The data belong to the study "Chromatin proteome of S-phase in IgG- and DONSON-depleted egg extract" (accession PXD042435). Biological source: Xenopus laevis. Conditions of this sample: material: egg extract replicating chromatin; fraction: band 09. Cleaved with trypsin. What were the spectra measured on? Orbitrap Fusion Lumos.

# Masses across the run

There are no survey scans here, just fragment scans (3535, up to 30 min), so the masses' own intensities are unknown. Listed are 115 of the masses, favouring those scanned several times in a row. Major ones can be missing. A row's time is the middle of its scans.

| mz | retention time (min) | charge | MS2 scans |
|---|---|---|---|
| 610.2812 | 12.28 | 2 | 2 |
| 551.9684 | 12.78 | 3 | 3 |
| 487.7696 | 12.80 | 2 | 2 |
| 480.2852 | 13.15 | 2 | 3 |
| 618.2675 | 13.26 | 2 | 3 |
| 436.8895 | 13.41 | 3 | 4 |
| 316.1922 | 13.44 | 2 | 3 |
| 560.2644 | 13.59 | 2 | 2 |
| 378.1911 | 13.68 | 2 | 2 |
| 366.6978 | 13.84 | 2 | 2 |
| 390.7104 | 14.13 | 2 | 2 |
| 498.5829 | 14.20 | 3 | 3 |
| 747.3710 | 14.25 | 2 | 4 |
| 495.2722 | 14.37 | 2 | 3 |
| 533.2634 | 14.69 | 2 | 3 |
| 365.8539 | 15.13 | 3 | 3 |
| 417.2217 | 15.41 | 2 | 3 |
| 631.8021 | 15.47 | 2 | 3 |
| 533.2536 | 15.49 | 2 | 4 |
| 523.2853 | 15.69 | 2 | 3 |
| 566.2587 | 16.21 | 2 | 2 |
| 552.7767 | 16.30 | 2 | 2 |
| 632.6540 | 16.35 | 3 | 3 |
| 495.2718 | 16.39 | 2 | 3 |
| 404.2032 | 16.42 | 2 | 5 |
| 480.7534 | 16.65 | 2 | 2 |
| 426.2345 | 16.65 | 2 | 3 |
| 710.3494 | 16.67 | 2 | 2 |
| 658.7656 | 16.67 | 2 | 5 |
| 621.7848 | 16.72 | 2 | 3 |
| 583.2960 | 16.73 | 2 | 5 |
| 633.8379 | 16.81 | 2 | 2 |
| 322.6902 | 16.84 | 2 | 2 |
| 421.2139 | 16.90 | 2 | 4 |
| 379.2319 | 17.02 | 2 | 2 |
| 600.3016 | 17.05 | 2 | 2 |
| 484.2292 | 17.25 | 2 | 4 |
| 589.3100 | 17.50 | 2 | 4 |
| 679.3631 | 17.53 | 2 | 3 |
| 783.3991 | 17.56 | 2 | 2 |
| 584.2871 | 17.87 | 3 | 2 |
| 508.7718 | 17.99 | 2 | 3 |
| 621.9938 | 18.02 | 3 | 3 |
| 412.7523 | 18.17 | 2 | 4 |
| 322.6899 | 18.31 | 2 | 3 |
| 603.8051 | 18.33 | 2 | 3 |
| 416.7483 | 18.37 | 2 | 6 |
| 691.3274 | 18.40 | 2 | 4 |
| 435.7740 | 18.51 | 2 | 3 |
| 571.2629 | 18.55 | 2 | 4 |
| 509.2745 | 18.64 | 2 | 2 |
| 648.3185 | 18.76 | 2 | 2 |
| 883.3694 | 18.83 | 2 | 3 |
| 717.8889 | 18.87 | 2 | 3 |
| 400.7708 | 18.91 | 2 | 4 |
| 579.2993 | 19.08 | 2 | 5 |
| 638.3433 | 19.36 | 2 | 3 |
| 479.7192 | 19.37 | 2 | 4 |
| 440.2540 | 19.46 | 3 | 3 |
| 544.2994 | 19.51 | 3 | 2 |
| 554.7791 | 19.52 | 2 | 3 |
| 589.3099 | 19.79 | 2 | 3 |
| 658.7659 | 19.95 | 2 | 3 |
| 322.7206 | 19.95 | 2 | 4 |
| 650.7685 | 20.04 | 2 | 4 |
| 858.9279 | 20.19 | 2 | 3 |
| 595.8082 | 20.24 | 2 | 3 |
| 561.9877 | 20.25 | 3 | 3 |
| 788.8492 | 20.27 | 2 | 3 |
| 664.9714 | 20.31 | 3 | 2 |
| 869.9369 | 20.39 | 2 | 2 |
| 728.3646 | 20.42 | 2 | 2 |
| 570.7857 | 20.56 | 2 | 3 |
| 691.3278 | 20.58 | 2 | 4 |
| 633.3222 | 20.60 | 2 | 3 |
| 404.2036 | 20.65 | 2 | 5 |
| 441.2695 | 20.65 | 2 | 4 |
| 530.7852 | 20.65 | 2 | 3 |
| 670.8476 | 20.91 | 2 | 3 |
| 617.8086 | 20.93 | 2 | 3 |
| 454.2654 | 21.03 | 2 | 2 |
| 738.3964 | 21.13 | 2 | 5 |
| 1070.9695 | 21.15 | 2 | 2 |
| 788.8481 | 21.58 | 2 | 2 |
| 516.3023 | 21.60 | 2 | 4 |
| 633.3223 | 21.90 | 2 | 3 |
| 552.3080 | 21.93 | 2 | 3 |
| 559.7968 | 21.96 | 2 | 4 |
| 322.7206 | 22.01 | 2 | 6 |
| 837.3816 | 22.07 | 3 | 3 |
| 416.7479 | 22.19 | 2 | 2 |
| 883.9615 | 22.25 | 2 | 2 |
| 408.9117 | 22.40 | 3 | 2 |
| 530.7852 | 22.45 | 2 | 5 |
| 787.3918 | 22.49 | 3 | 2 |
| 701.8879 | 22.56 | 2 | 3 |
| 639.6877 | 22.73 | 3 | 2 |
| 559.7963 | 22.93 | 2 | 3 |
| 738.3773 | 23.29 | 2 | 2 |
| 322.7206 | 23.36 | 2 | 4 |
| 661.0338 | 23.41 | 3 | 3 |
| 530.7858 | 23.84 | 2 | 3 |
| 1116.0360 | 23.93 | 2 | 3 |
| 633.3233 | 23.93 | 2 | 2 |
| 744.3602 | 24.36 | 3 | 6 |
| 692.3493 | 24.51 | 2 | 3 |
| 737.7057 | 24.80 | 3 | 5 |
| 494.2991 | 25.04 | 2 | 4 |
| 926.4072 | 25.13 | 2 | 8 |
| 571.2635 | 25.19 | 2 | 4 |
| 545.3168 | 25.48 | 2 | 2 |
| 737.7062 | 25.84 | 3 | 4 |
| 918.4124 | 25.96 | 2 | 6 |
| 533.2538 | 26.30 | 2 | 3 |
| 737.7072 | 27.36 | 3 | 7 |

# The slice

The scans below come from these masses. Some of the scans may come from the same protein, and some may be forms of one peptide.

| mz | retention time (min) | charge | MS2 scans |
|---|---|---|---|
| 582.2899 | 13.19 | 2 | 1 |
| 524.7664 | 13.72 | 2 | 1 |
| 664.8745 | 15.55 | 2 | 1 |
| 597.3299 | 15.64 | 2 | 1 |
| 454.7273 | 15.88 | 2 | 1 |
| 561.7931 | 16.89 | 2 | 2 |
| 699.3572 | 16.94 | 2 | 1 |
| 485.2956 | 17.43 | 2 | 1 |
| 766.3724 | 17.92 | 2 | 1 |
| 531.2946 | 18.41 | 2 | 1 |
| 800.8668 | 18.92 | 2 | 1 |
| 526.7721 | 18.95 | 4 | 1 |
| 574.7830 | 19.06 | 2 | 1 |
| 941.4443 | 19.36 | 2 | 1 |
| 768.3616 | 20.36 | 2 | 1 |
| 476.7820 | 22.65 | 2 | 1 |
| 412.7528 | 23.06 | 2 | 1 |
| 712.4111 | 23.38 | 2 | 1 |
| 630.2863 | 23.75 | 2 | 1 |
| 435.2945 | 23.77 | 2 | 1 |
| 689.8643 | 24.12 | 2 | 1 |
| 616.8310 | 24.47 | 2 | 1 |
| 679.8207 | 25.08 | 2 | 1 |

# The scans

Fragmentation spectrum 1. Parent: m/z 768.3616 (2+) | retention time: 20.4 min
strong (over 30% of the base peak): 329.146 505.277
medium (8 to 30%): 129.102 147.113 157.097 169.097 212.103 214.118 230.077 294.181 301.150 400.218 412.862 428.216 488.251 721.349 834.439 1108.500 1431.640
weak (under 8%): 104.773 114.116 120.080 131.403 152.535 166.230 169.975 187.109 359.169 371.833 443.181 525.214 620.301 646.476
Annotated peaks:
ion	m/z
y1 +K	147.113
y2 +F	294.181
y4 +PN	505.277
y5 +D	620.301
y6 +T	721.349
y7 +L	834.439
y9 +NC[+57.0215]	1108.500
b2 +VG	157.097
b3 +G	214.118
b4 +D	329.146
b5 +V	428.216
y4-NH3	488.251
a2	129.102
a4	301.150
a5	400.218
PN internal	212.103
GGD internal	230.077
PNF internal	359.169
immonium F	120.080
Rank 1: VGGDVNC[+57.0215]LTDPNFK, probability 0.99
Source protein: LOC398743 protein (upk3a.L, Q75W53)

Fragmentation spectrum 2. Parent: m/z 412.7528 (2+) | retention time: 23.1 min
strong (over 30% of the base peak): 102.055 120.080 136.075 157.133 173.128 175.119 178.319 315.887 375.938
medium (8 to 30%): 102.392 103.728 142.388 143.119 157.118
Annotated peaks:
ion	m/z
y1 +R	175.119
Rank 1: TPPILQR, probability 0.25
Source protein: Ras association domain-containing protein 1 (rassf1.L, A0A974D7F9), if the peptide is right

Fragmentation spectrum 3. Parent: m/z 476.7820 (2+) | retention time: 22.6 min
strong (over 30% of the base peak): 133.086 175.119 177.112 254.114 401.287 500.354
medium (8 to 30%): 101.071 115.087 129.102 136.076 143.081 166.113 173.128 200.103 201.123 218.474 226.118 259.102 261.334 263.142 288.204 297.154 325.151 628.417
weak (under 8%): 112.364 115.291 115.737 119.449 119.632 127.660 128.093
Annotated peaks:
ion	m/z
y1 +R	175.119
y2 +L	288.204
y3 +I	401.287
y4 +V	500.354
y5 +Q	628.417
b3 +[-17.0265]-QAA	254.114
b4 +A	325.151
a3	226.118
a4	297.154
AA-CO internal	115.087
AA internal	143.081
AQ internal	200.103
immonium Q	101.071
Rank 1: [-17.0265]-QAAAQVILR, probability 0.99
Source protein: Core histone macro-H2A (macroh2a2.L, Q7T0S0)

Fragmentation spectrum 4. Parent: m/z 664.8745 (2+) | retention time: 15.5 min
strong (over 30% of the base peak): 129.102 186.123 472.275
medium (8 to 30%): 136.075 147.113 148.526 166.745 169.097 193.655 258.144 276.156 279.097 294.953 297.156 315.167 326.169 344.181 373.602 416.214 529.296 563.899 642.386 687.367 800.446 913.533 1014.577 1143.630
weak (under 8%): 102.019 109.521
Annotated peaks:
ion	m/z
y1 +K	147.113
y2 +E	276.156
y4 +PV	472.275
y6 +SQ	687.367
y6 2+	344.181
y7 +L	800.446
y8 +I	913.533
y9 +T	1014.577
y10 +E	1143.630
b2 +GK	186.123
b3 +E	315.167
b4 +T	416.214
b5 +I	529.296
b6 +L	642.386
y1-H2O	129.102
y2-H2O	258.144
b2-NH3	169.097
b3-H2O	297.156
PVE internal	326.169
Rank 1: GKETILSQPVEK, probability 0.99
Source protein: Core histone macro-H2A (macroh2a2.L, Q7T0S0)

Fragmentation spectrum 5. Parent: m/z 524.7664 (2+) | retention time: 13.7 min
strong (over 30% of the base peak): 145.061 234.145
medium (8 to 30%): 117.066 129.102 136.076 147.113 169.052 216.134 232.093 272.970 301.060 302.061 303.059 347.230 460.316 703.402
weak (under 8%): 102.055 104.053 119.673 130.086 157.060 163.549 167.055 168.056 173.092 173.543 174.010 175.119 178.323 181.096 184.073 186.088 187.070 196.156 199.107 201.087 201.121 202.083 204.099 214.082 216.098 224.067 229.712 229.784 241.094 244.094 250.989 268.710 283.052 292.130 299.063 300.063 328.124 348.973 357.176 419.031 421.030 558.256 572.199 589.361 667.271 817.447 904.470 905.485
Annotated peaks:
ion	m/z
y1 +K	147.113
y2 +S	234.145
y3 +I	347.230
y4 +L	460.316
y5 +E	589.361
y6 +N	703.402
y7 +N	817.447
y8 +S	904.470
b2 +SG	145.061
b3 +S	232.093
y1-H2O	129.102
y1-NH3	130.086
y2-H2O	216.134
b3-H2O	214.082
b4-H2O	328.124
b6-NH3	572.199
a2	117.066
a3	204.099
SN-H2O internal	184.073
SN internal	202.083
NE-CO internal	216.098
NE internal	244.094
NEL internal	357.176
immonium E	102.055
Rank 1: SGSNNELISK, probability 0.99
Source protein: LOC398543 protein (LOC398543, Q6DDW5)

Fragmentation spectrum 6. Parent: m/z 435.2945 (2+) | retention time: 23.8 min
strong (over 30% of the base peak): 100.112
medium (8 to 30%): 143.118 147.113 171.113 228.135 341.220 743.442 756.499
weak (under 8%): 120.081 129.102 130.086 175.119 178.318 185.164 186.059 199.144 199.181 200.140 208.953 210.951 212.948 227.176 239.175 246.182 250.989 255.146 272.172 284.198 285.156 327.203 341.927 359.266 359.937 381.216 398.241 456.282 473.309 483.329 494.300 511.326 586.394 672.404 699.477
Annotated peaks:
ion	m/z
y1 +K	147.113
y2 +V	246.182
y3 +L	359.266
y4 +N	473.309
y5 +I	586.394
y6 +L	699.477
y7 +G	756.499
b2 +LG	171.113
b3 +L	284.198
b5 +IN	511.326
y1-H2O	129.102
y1-NH3	130.086
y4-NH3	456.282
b5-NH3	494.300
a2	143.118
a5	483.329
NLV internal	327.203
LIN internal	341.220
GLIN internal	398.241
Rank 1: LGLINLVK, probability 0.99
Source protein: LOC398543 protein (LOC398543, Q6DDW5)

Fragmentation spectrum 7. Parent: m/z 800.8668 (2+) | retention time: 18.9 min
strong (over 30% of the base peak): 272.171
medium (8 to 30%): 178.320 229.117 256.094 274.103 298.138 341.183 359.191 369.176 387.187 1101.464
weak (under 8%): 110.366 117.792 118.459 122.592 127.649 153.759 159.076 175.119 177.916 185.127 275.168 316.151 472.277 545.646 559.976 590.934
Annotated peaks:
ion	m/z
y1 +R	175.119
y2 +P	272.171
y9	1101.464
b2 +LD	229.117
b3 +S	316.151
b4 +A	387.187
b3-H2O	298.138
b4-H2O	369.176
a4	359.191
SA internal	159.076
AI internal	185.127
DSA-H2O internal	256.094
DSA internal	274.103
Rank 1: LDSAIPDQVC[+57.0215]DDPR, probability 0.90
Source protein: E3 ubiquitin-protein ligase FANCL (fancl.L, Q4VT49)

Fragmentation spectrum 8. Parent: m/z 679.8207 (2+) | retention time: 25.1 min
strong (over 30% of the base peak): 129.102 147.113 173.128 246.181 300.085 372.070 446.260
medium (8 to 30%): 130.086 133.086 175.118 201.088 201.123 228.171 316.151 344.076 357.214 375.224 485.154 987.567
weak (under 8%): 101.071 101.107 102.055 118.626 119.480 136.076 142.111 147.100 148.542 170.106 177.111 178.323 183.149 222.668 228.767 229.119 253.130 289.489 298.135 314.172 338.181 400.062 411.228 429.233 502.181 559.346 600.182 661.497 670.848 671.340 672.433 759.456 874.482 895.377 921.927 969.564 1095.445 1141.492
Annotated peaks: no assignments
Rank 1: no peptide assigned

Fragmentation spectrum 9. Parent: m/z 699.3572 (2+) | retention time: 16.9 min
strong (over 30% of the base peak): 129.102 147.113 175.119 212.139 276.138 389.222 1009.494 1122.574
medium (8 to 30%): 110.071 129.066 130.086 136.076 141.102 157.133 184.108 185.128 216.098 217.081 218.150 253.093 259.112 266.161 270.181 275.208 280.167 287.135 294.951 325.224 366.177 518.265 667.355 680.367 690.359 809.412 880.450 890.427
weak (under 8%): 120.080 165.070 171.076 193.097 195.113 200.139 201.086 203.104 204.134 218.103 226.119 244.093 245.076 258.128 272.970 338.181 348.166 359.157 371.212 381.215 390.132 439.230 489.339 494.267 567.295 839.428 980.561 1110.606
Annotated peaks:
ion	m/z
y1 +R	175.119
y2 +Y	338.181
y3 +T	439.230
y4 +Q	567.295
y5 +I	680.367
y6 +E	809.412
y7 +A	880.450
y8 +E	1009.494
y9 +L	1122.574
b2 +M[+15.9949]K	276.138
b3 +L	389.222
b4 +E	518.265
b2-CH4SO	212.139
b2-H2O	258.128
b2-NH3	259.112
b3-CH4SO	325.224
b3-H2O	371.212
precursor-CH4SO 2+	667.355
precursor-H2O 2+	690.359
immonium Y	136.076
Rank 1: M[+15.9949]KLEAEIQTYR, probability 0.99
Source protein: Keratin, type I cytoskeletal 18-A (krt18-a, P08802) (or a close relative)

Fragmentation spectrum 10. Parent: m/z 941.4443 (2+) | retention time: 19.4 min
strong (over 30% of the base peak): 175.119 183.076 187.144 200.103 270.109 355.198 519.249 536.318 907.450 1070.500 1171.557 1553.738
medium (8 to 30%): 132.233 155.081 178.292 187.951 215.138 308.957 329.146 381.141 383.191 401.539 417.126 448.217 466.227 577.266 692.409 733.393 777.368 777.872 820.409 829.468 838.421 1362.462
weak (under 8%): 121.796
Annotated peaks:
ion	m/z
y1 +R	175.119
y4 +GSE	448.217
y5 +A	519.249
y7 +TL	733.393
y8 +S	820.409
y9 +S	907.450
y10 +Y	1070.500
y11 +T	1171.557
y15	1553.738
y15 2+	777.368
b2 +AQ	200.103
b3 +E	329.146
b2-NH3	183.076
PG internal	155.081
IT-CO internal	187.144
IT internal	215.138
PGD internal	270.109
PGDI internal	383.191
y15 2+ isotope	777.872
Rank 1: AQEPGDITYSSTLAGSER, probability 0.99
Source protein: LOC398743 protein (upk3a.L, Q75W53)

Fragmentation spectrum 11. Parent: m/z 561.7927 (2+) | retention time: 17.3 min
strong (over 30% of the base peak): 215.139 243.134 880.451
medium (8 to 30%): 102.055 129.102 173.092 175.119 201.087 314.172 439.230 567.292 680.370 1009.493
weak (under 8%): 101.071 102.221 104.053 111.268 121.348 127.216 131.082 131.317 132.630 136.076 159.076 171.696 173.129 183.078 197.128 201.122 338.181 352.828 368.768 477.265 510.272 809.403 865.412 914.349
Against scan 9, this peptide measures about 275.13 Da lighter. The peaks in common include scan 9's y1, y2, y3, y4, y5, y7 and y8. Shifted by that mass: that scan's b4 to 243.134 (b2 here).
Annotated peaks:
ion	m/z
y1 +R	175.119
y2 +Y	338.181
y3 +T	439.230
y4 +Q	567.292
y5 +I	680.370
y7 +AE	880.451
y8 +E	1009.493
b2 +LE	243.134
b3 +A	314.172
a2	215.139
EA-CO internal	173.092
EA-H2O internal	183.078
EA internal	201.087
immonium Q	101.071
immonium E	102.055
immonium Y	136.076
Rank 1: LEAEIQTYR, probability 0.99
Source protein: Keratin, type I cytoskeletal 18-A (krt18-a, P08802) (or a close relative)

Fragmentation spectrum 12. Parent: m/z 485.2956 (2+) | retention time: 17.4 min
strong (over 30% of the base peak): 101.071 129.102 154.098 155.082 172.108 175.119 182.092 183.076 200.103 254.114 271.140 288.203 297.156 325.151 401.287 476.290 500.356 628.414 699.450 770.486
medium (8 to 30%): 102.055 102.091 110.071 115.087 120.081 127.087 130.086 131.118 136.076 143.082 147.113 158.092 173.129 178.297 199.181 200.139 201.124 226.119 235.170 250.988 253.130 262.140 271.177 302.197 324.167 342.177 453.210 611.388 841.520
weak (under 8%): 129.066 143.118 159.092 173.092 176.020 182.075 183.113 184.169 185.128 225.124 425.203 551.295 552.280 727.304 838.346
Against scan 3, the neutral mass is about 17.03 Da heavier. Shared peaks include scan 3's y1, y2, y3, y4 and y5. Shifted by that mass: that scan's b3 to 271.140, b4 to 342.177.
Annotated peaks:
ion	m/z
y1 +R	175.119
y2 +L	288.203
y3 +I	401.287
y4 +V	500.356
y5 +Q	628.414
y6 +A	699.450
y7 +A	770.486
y8 +A	841.520
b2 +QA	200.103
b3 +A	271.140
b4 +A	342.177
y1-NH3	158.092
y2-NH3	271.177
y5-NH3	611.388
b2-H2O	182.092
b2-NH3	183.076
b3-H2O	253.130
b3-NH3	254.114
b4-H2O	324.167
b4-NH3	325.151
b5-NH3	453.210
b6-H2O	551.295
b6-NH3	552.280
a1	101.071
a2	172.108
precursor-H2O 2+	476.290
AA-CO internal	115.087
AA internal	143.082
Rank 1: QAAAQVILR, probability 0.99
Source protein: Core histone macro-H2A (macroh2a2.L, Q7T0S0)

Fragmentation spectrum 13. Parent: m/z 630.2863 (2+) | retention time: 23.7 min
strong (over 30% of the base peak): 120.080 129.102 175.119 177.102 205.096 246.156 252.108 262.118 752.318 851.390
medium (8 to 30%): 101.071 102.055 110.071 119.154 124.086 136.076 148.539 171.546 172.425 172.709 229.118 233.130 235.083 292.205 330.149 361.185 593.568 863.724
Annotated peaks:
ion	m/z
y1 +R	175.119
y2 +A	246.156
y3 +D	361.185
y6 +EFD	752.318
y7 +V	851.390
b2 +GF	205.096
b3 +G	262.118
a2	177.102
VE internal	229.118
immonium E	102.055
immonium F	120.080
Rank 1: GFGFVEFDDAR, probability 0.99
Source protein: Serine/arginine-rich splicing factor 5 (srsf5.S, A0A1L8EZQ9)

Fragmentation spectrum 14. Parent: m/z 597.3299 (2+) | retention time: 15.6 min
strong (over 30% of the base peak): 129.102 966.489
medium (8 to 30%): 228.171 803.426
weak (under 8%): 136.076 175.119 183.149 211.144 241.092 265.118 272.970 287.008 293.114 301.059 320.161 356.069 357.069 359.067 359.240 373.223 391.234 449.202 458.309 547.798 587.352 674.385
Annotated peaks:
ion	m/z
y1 +R	175.119
y3 +AI	359.240
y4 +V	458.309
y5 +E	587.352
y6 +S	674.385
y7 +E	803.426
y8 +Y	966.489
y9 2+ +K	547.798
b2 +VK	228.171
b3 +Y	391.234
b2-NH3	211.144
b3-H2O	373.223
YE-CO internal	265.118
YE internal	293.114
immonium Y	136.076
Rank 1: VKYESEVAIR, probability 0.99
Source protein: Keratin, type I cytoskeletal 18-A (krt18-a, P08802) (or a close relative)

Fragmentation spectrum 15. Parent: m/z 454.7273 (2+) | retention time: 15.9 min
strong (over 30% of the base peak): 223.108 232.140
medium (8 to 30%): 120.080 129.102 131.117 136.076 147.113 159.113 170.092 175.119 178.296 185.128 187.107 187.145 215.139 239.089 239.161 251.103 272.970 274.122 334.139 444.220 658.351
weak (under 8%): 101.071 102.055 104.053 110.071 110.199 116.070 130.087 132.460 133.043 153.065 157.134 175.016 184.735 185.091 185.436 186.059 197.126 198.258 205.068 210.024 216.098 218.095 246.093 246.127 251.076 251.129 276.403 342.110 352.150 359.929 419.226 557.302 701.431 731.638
Annotated peaks:
ion	m/z
y1 +R	175.119
y2 +G	232.140
y4 +PD	444.220
y5 +L	557.302
y6 +T	658.351
b2 +SY	251.103
b3 +T	352.150
b3-H2O	334.139
a2	223.108
TL-CO internal	187.145
TL-H2O internal	197.126
TL internal	215.139
immonium Y	136.076
Rank 1: SYTLPDGR, probability 0.98
Source protein: Actin-related protein 2-A (actr2-a, Q7ZTP2) (or a close relative)

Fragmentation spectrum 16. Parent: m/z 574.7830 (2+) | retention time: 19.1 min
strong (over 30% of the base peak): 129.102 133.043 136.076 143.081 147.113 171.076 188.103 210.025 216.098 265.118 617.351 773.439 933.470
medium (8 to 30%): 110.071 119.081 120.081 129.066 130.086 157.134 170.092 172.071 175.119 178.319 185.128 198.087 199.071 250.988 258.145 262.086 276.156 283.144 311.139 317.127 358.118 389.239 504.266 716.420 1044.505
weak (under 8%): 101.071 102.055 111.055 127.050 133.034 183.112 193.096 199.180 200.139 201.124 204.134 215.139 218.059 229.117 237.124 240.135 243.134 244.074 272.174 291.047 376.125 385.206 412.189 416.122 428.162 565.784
Annotated peaks:
ion	m/z
y1 +K	147.113
y2 +E	276.156
y3 +L	389.239
y4 +D	504.266
y5 +L	617.351
y6 +V	716.420
y7 +G	773.439
y8 +C[+57.0215]	933.470
b2 +NT	216.098
b3 +C[+57.0215]	376.125
y1-H2O	129.102
y1-NH3	130.086
y2-H2O	258.145
b2-H2O	198.087
b2-NH3	199.071
b3-H2O	358.118
b4-NH3	416.122
a2	188.103
precursor-H2O 2+	565.784
LD-CO internal	201.124
LE-CO internal	215.139
C[+57.0215]G internal	218.059
LD internal	229.117
LE internal	243.134
TC[+57.0215]-H2O internal	244.074
TC[+57.0215] internal	262.086
C[+57.0215]GV internal	317.127
GVLD internal	385.206
immonium E	102.055
immonium C(cam)	133.043
Rank 1: NTC[+57.0215]GVLDLEK, probability 0.99
Source protein: LOC398543 protein (LOC398543, Q6DDW5)

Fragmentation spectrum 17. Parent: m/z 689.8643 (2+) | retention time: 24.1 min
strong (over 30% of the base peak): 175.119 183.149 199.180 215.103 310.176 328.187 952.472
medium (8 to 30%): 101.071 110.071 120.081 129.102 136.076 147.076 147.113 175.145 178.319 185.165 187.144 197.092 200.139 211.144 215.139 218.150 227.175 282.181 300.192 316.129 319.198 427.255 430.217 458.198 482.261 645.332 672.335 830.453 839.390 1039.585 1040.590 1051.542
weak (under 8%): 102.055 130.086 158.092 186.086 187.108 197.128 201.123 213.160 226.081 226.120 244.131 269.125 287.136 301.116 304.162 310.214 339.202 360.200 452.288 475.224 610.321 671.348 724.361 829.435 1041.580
Annotated peaks:
ion	m/z
y1 +K	147.113
y2 +A	218.150
y3 +T	319.198
y4 +Y	482.261
y6 +GA	610.321
y7 +N	724.361
y8 +D	839.390
y9 +L	952.472
y10 +V	1051.542
b2 +[+42.0106]-AT	215.103
b3 +L	328.187
b4 +V	427.255
y1-H2O	129.102
y1-NH3	130.086
y2-H2O	200.139
y2-NH3	201.123
b2-H2O	197.092
b3-H2O	310.176
a2	187.108
a3	300.192
LV-CO internal	185.165
TL-CO internal	187.144
TL-H2O internal	197.128
LV internal	213.160
TL internal	215.139
immonium Y	136.076
Rank 1: [+42.0106]-ATLVLDNGAYTAK, probability 0.99
Source protein: Actin-related protein 6 (actr6.L, A2VDB7)

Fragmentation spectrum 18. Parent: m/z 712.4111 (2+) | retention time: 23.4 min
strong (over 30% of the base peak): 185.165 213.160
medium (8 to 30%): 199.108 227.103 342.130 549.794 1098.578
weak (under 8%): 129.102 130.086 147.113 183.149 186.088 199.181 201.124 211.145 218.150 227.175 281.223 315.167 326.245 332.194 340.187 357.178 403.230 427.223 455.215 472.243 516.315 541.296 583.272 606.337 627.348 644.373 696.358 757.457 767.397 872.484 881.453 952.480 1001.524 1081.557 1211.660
Annotated peaks:
ion	m/z
y1 +K	147.113
y2 +A	218.150
y3 +N	332.194
y4 +A	403.230
y5 +L	516.315
y6 +Q	644.373
y7 +L	757.457
y8 +D	872.484
y9 +E	1001.524
y10 +P	1098.578
y10 2+	549.794
y11 +L	1211.660
y11 2+	606.337
b2 +VI	213.160
b3 +L	326.245
y1-H2O	129.102
y1-NH3	130.086
y2-NH3	201.124
y3-NH3	315.167
y6-NH3	627.348
y10-NH3	1081.557
a2	185.165
LP-CO internal	183.149
AN internal	186.088
PE-CO internal	199.108
IL-CO internal	199.181
LP internal	211.145
PE internal	227.103
IL internal	227.175
LPE internal	340.187
PED internal	342.130
DLQ internal	357.178
LPED internal	455.215
PEDLQ internal	583.272
PEDLQL internal	696.358
Rank 1: VILPEDLQLANAK, probability 0.99
Source protein: E3 ubiquitin-protein ligase FANCL (fancl.L, Q4VT49)

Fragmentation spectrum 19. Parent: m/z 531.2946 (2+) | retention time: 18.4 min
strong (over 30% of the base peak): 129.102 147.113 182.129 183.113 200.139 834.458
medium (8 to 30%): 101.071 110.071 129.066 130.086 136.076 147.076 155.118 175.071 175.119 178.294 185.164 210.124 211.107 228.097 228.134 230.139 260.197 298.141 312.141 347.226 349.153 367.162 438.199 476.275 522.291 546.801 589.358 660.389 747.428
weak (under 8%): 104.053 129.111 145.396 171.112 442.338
Annotated peaks:
ion	m/z
y1 +K	147.113
y2 +L	260.197
y3 +S	347.226
y4 +E	476.275
y5 +L	589.358
y6 +A	660.389
y7 +S	747.428
y8 +S	834.458
b2 +QV	228.134
y1-H2O	129.102
y1-NH3	130.086
b2-H2O	210.124
b2-NH3	211.107
b3-NH3	298.141
a1	101.071
a2	200.139
precursor-H2O 2+	522.291
SS-CO internal	147.076
SS internal	175.071
Rank 1: QVSSALESLK, probability 0.99
Source protein: E3 ubiquitin-protein ligase FANCL (fancl.L, Q4VT49)

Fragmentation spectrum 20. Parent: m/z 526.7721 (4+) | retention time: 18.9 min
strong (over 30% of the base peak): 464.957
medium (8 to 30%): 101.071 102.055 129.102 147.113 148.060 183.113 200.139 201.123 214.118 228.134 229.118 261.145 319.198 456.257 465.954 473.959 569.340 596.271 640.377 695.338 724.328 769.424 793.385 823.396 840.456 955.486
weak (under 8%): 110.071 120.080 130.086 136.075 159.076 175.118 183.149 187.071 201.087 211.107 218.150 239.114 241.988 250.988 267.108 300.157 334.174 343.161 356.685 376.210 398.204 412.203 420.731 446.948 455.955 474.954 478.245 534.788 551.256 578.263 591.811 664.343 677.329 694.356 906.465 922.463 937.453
Annotated peaks:
ion	m/z
y1 +K	147.113
y2 +A	218.150
y3 +T	319.198
y4 +H	456.257
y5 +L	569.340
y6 +A	640.377
y7 +E	769.424
y8 +A	840.456
y8 2+	420.731
y9 +D	955.486
y9 2+	478.245
y10 2+ +L	534.788
y11 2+ +N	591.811
b2 +VE	229.118
b5 +EHT	596.271
b6 +V	695.338
b7 +Q	823.396
b7 2+	412.203
b8 +V	922.463
y1-H2O	129.102
y1-NH3	130.086
y2-H2O	200.139
y7-H2O 2+	376.210
b2-H2O	211.107
b5-H2O	578.263
b6-H2O	677.329
a2	201.123
DA-CO internal	159.076
DA internal	187.071
AE internal	201.087
VN internal	214.118
VQ internal	228.134
HT internal	239.114
EH internal	267.108
LDA internal	300.157
NLD internal	343.161
immonium Q	101.071
immonium E	102.055
immonium H	110.071
Rank 1: VEEHTVQVNLDAEALHTAK, probability 0.99
Source protein: Keratin, type I cytoskeletal 18-A (krt18-a, P08802) (or a close relative)

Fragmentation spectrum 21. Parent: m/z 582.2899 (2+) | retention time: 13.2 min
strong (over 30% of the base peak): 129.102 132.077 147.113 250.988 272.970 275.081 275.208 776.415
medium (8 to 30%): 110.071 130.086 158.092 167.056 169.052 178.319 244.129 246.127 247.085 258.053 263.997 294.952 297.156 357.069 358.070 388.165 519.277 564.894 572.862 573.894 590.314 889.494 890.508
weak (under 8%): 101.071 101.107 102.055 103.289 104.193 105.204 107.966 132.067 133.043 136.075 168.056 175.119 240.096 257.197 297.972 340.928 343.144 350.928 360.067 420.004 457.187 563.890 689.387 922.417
Annotated peaks:
ion	m/z
y1 +K	147.113
y2 +K	275.208
y4 +ED	519.277
y5 +A	590.314
y6 +V	689.387
y7 +S	776.415
y8 +L	889.494
b2 +NC[+57.0215]	275.081
b3 +L	388.165
y1-H2O	129.102
y1-NH3	130.086
y2-H2O	257.197
b2-NH3	258.053
b4-H2O	457.187
a2	247.085
immonium K	101.107
immonium E	102.055
immonium C(cam)	133.043
Rank 1: NC[+57.0215]LSVAEDKK, probability 0.99
Source protein: Core histone macro-H2A (macroh2a2.L, Q7T0S0)

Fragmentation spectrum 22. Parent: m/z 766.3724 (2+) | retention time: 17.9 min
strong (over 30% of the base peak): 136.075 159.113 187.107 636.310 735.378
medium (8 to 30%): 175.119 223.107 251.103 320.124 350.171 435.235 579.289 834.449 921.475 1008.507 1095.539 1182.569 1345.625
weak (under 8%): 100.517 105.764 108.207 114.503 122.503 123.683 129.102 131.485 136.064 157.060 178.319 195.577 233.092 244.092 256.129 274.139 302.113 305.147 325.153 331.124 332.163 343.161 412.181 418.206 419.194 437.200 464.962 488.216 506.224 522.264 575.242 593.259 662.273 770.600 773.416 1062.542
Annotated peaks:
ion	m/z
y1 +R	175.119
y3 +PY	435.235
y4 +S	522.264
y5 +G	579.289
y6 +G	636.310
y7 +V	735.378
y8 +V	834.449
y9 +S	921.475
y10 +S	1008.507
y11 +S	1095.539
y12 +S	1182.569
y13 +Y	1345.625
b2 +SV	187.107
b3 +Y	350.171
b4 +S	437.200
y3-NH3	418.206
b3-H2O	332.163
b4-H2O	419.194
b5-H2O	506.224
b6-H2O	593.259
a2	159.113
YS-CO internal	223.107
YS-H2O internal	233.092
YS internal	251.103
SSV-H2O internal	256.129
SSV internal	274.139
immonium Y	136.075
Rank 1: SVYSSSSVVGGSPYR, probability 0.99
Source protein: Keratin, type I cytoskeletal 18-A (krt18-a, P08802) (or a close relative)

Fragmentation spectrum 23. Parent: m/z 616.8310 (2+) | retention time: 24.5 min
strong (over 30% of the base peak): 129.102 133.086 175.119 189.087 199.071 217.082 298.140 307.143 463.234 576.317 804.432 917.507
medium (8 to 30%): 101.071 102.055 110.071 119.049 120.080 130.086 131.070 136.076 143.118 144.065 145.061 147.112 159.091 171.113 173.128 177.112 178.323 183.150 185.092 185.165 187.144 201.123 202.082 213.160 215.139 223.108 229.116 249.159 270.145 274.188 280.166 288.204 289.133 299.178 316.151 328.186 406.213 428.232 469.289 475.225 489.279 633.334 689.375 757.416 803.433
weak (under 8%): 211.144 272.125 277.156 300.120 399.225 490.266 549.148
Annotated peaks:
ion	m/z
y1 +K	147.112
y2 +C[+57.0215]	307.143
y3 +V	406.213
y4 +G	463.234
y5 +I	576.317
y7 +DI	804.432
y8 +L	917.507
b2 +DT	217.082
b3 +V	316.151
y1-H2O	129.102
y1-NH3	130.086
y2-H2O	289.133
b2-H2O	199.071
b3-H2O	298.140
a2	189.087
IG-CO internal	143.118
IG internal	171.113
TV-CO internal	173.128
VL-CO internal	185.165
TV internal	201.123
VL internal	213.160
LD internal	229.116
VLD internal	328.186
DIIG internal	399.225
Rank 1: DTVLDIIGVC[+57.0215]K, probability 0.99
Source protein: Replication protein A 70 kDa DNA-binding subunit (rpa1, Q01588)

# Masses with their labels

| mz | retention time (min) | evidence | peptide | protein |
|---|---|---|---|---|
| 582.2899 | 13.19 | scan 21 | NC[+57.0215]LSVAEDKK | macroh2a2.L |
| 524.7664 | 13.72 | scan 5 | SGSNNELISK | LOC398543 protein (Q6DDW5) |
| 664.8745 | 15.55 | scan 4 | GKETILSQPVEK | macroh2a2.L |
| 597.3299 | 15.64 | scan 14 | VKYESEVAIR | krt18-a (or a close relative) |
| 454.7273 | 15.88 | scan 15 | SYTLPDGR | actr2-a (or a close relative) |
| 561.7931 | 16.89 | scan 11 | LEAEIQTYR | krt18-a (or a close relative) |
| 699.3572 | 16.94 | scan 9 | M[+15.9949]KLEAEIQTYR | krt18-a (or a close relative) |
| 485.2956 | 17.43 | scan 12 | QAAAQVILR | macroh2a2.L |
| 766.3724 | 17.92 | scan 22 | SVYSSSSVVGGSPYR | krt18-a (or a close relative) |
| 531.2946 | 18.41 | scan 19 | QVSSALESLK | fancl.L |
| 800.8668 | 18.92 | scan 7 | LDSAIPDQVC[+57.0215]DDPR | fancl.L |
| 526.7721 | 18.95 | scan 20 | VEEHTVQVNLDAEALHTAK | krt18-a (or a close relative) |
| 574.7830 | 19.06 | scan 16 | NTC[+57.0215]GVLDLEK | LOC398543 protein (Q6DDW5) |
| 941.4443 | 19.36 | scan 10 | AQEPGDITYSSTLAGSER | upk3a.L |
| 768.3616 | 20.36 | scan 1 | VGGDVNC[+57.0215]LTDPNFK | upk3a.L |
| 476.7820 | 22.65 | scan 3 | [-17.0265]-QAAAQVILR | macroh2a2.L |
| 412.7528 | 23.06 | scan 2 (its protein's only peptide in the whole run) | TPPILQR (only a guess) | rassf1.L, if the peptide is right (rests on one peptide) |
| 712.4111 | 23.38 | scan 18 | VILPEDLQLANAK | fancl.L |
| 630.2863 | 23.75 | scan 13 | GFGFVEFDDAR | srsf5.S |
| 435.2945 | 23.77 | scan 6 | LGLINLVK | LOC398543 protein (Q6DDW5) |
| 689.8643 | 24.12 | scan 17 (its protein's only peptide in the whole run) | [+42.0106]-ATLVLDNGAYTAK | actr6.L (rests on one peptide) |
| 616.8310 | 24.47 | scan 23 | DTVLDIIGVC[+57.0215]K | rpa1 |
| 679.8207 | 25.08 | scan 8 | unknown | - |

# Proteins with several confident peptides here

- Scans 1 and 10: 2 peptides of LOC398743 protein (upk3a.L, Q75W53). These scans cover residues 122-135 and 241-258 of its 265 residues.
- Scans 3, 4, 12 and 21: 3 peptides of Core histone macro-H2A (macroh2a2.L, Q7T0S0). These scans cover residues 122-133, 295-304 and 323-331 of its 371 residues.
- Scans 5, 6 and 16: 3 peptides of LOC398543 protein (LOC398543, Q6DDW5). These scans cover residues 124-131 and 166-185 of its 256 residues.
- Scans 7, 18 and 19: 3 peptides of E3 ubiquitin-protein ligase FANCL (fancl.L, Q4VT49). These scans cover residues 38-50, 186-195 and 312-325 of its 372 residues.
- Scans 9, 11, 14, 20 and 22: 5 peptides of Keratin, type I cytoskeletal 18-A (krt18-a, P08802). These scans cover residues 6-20, 164-173, 273-291 and 369-379 of its 428 residues.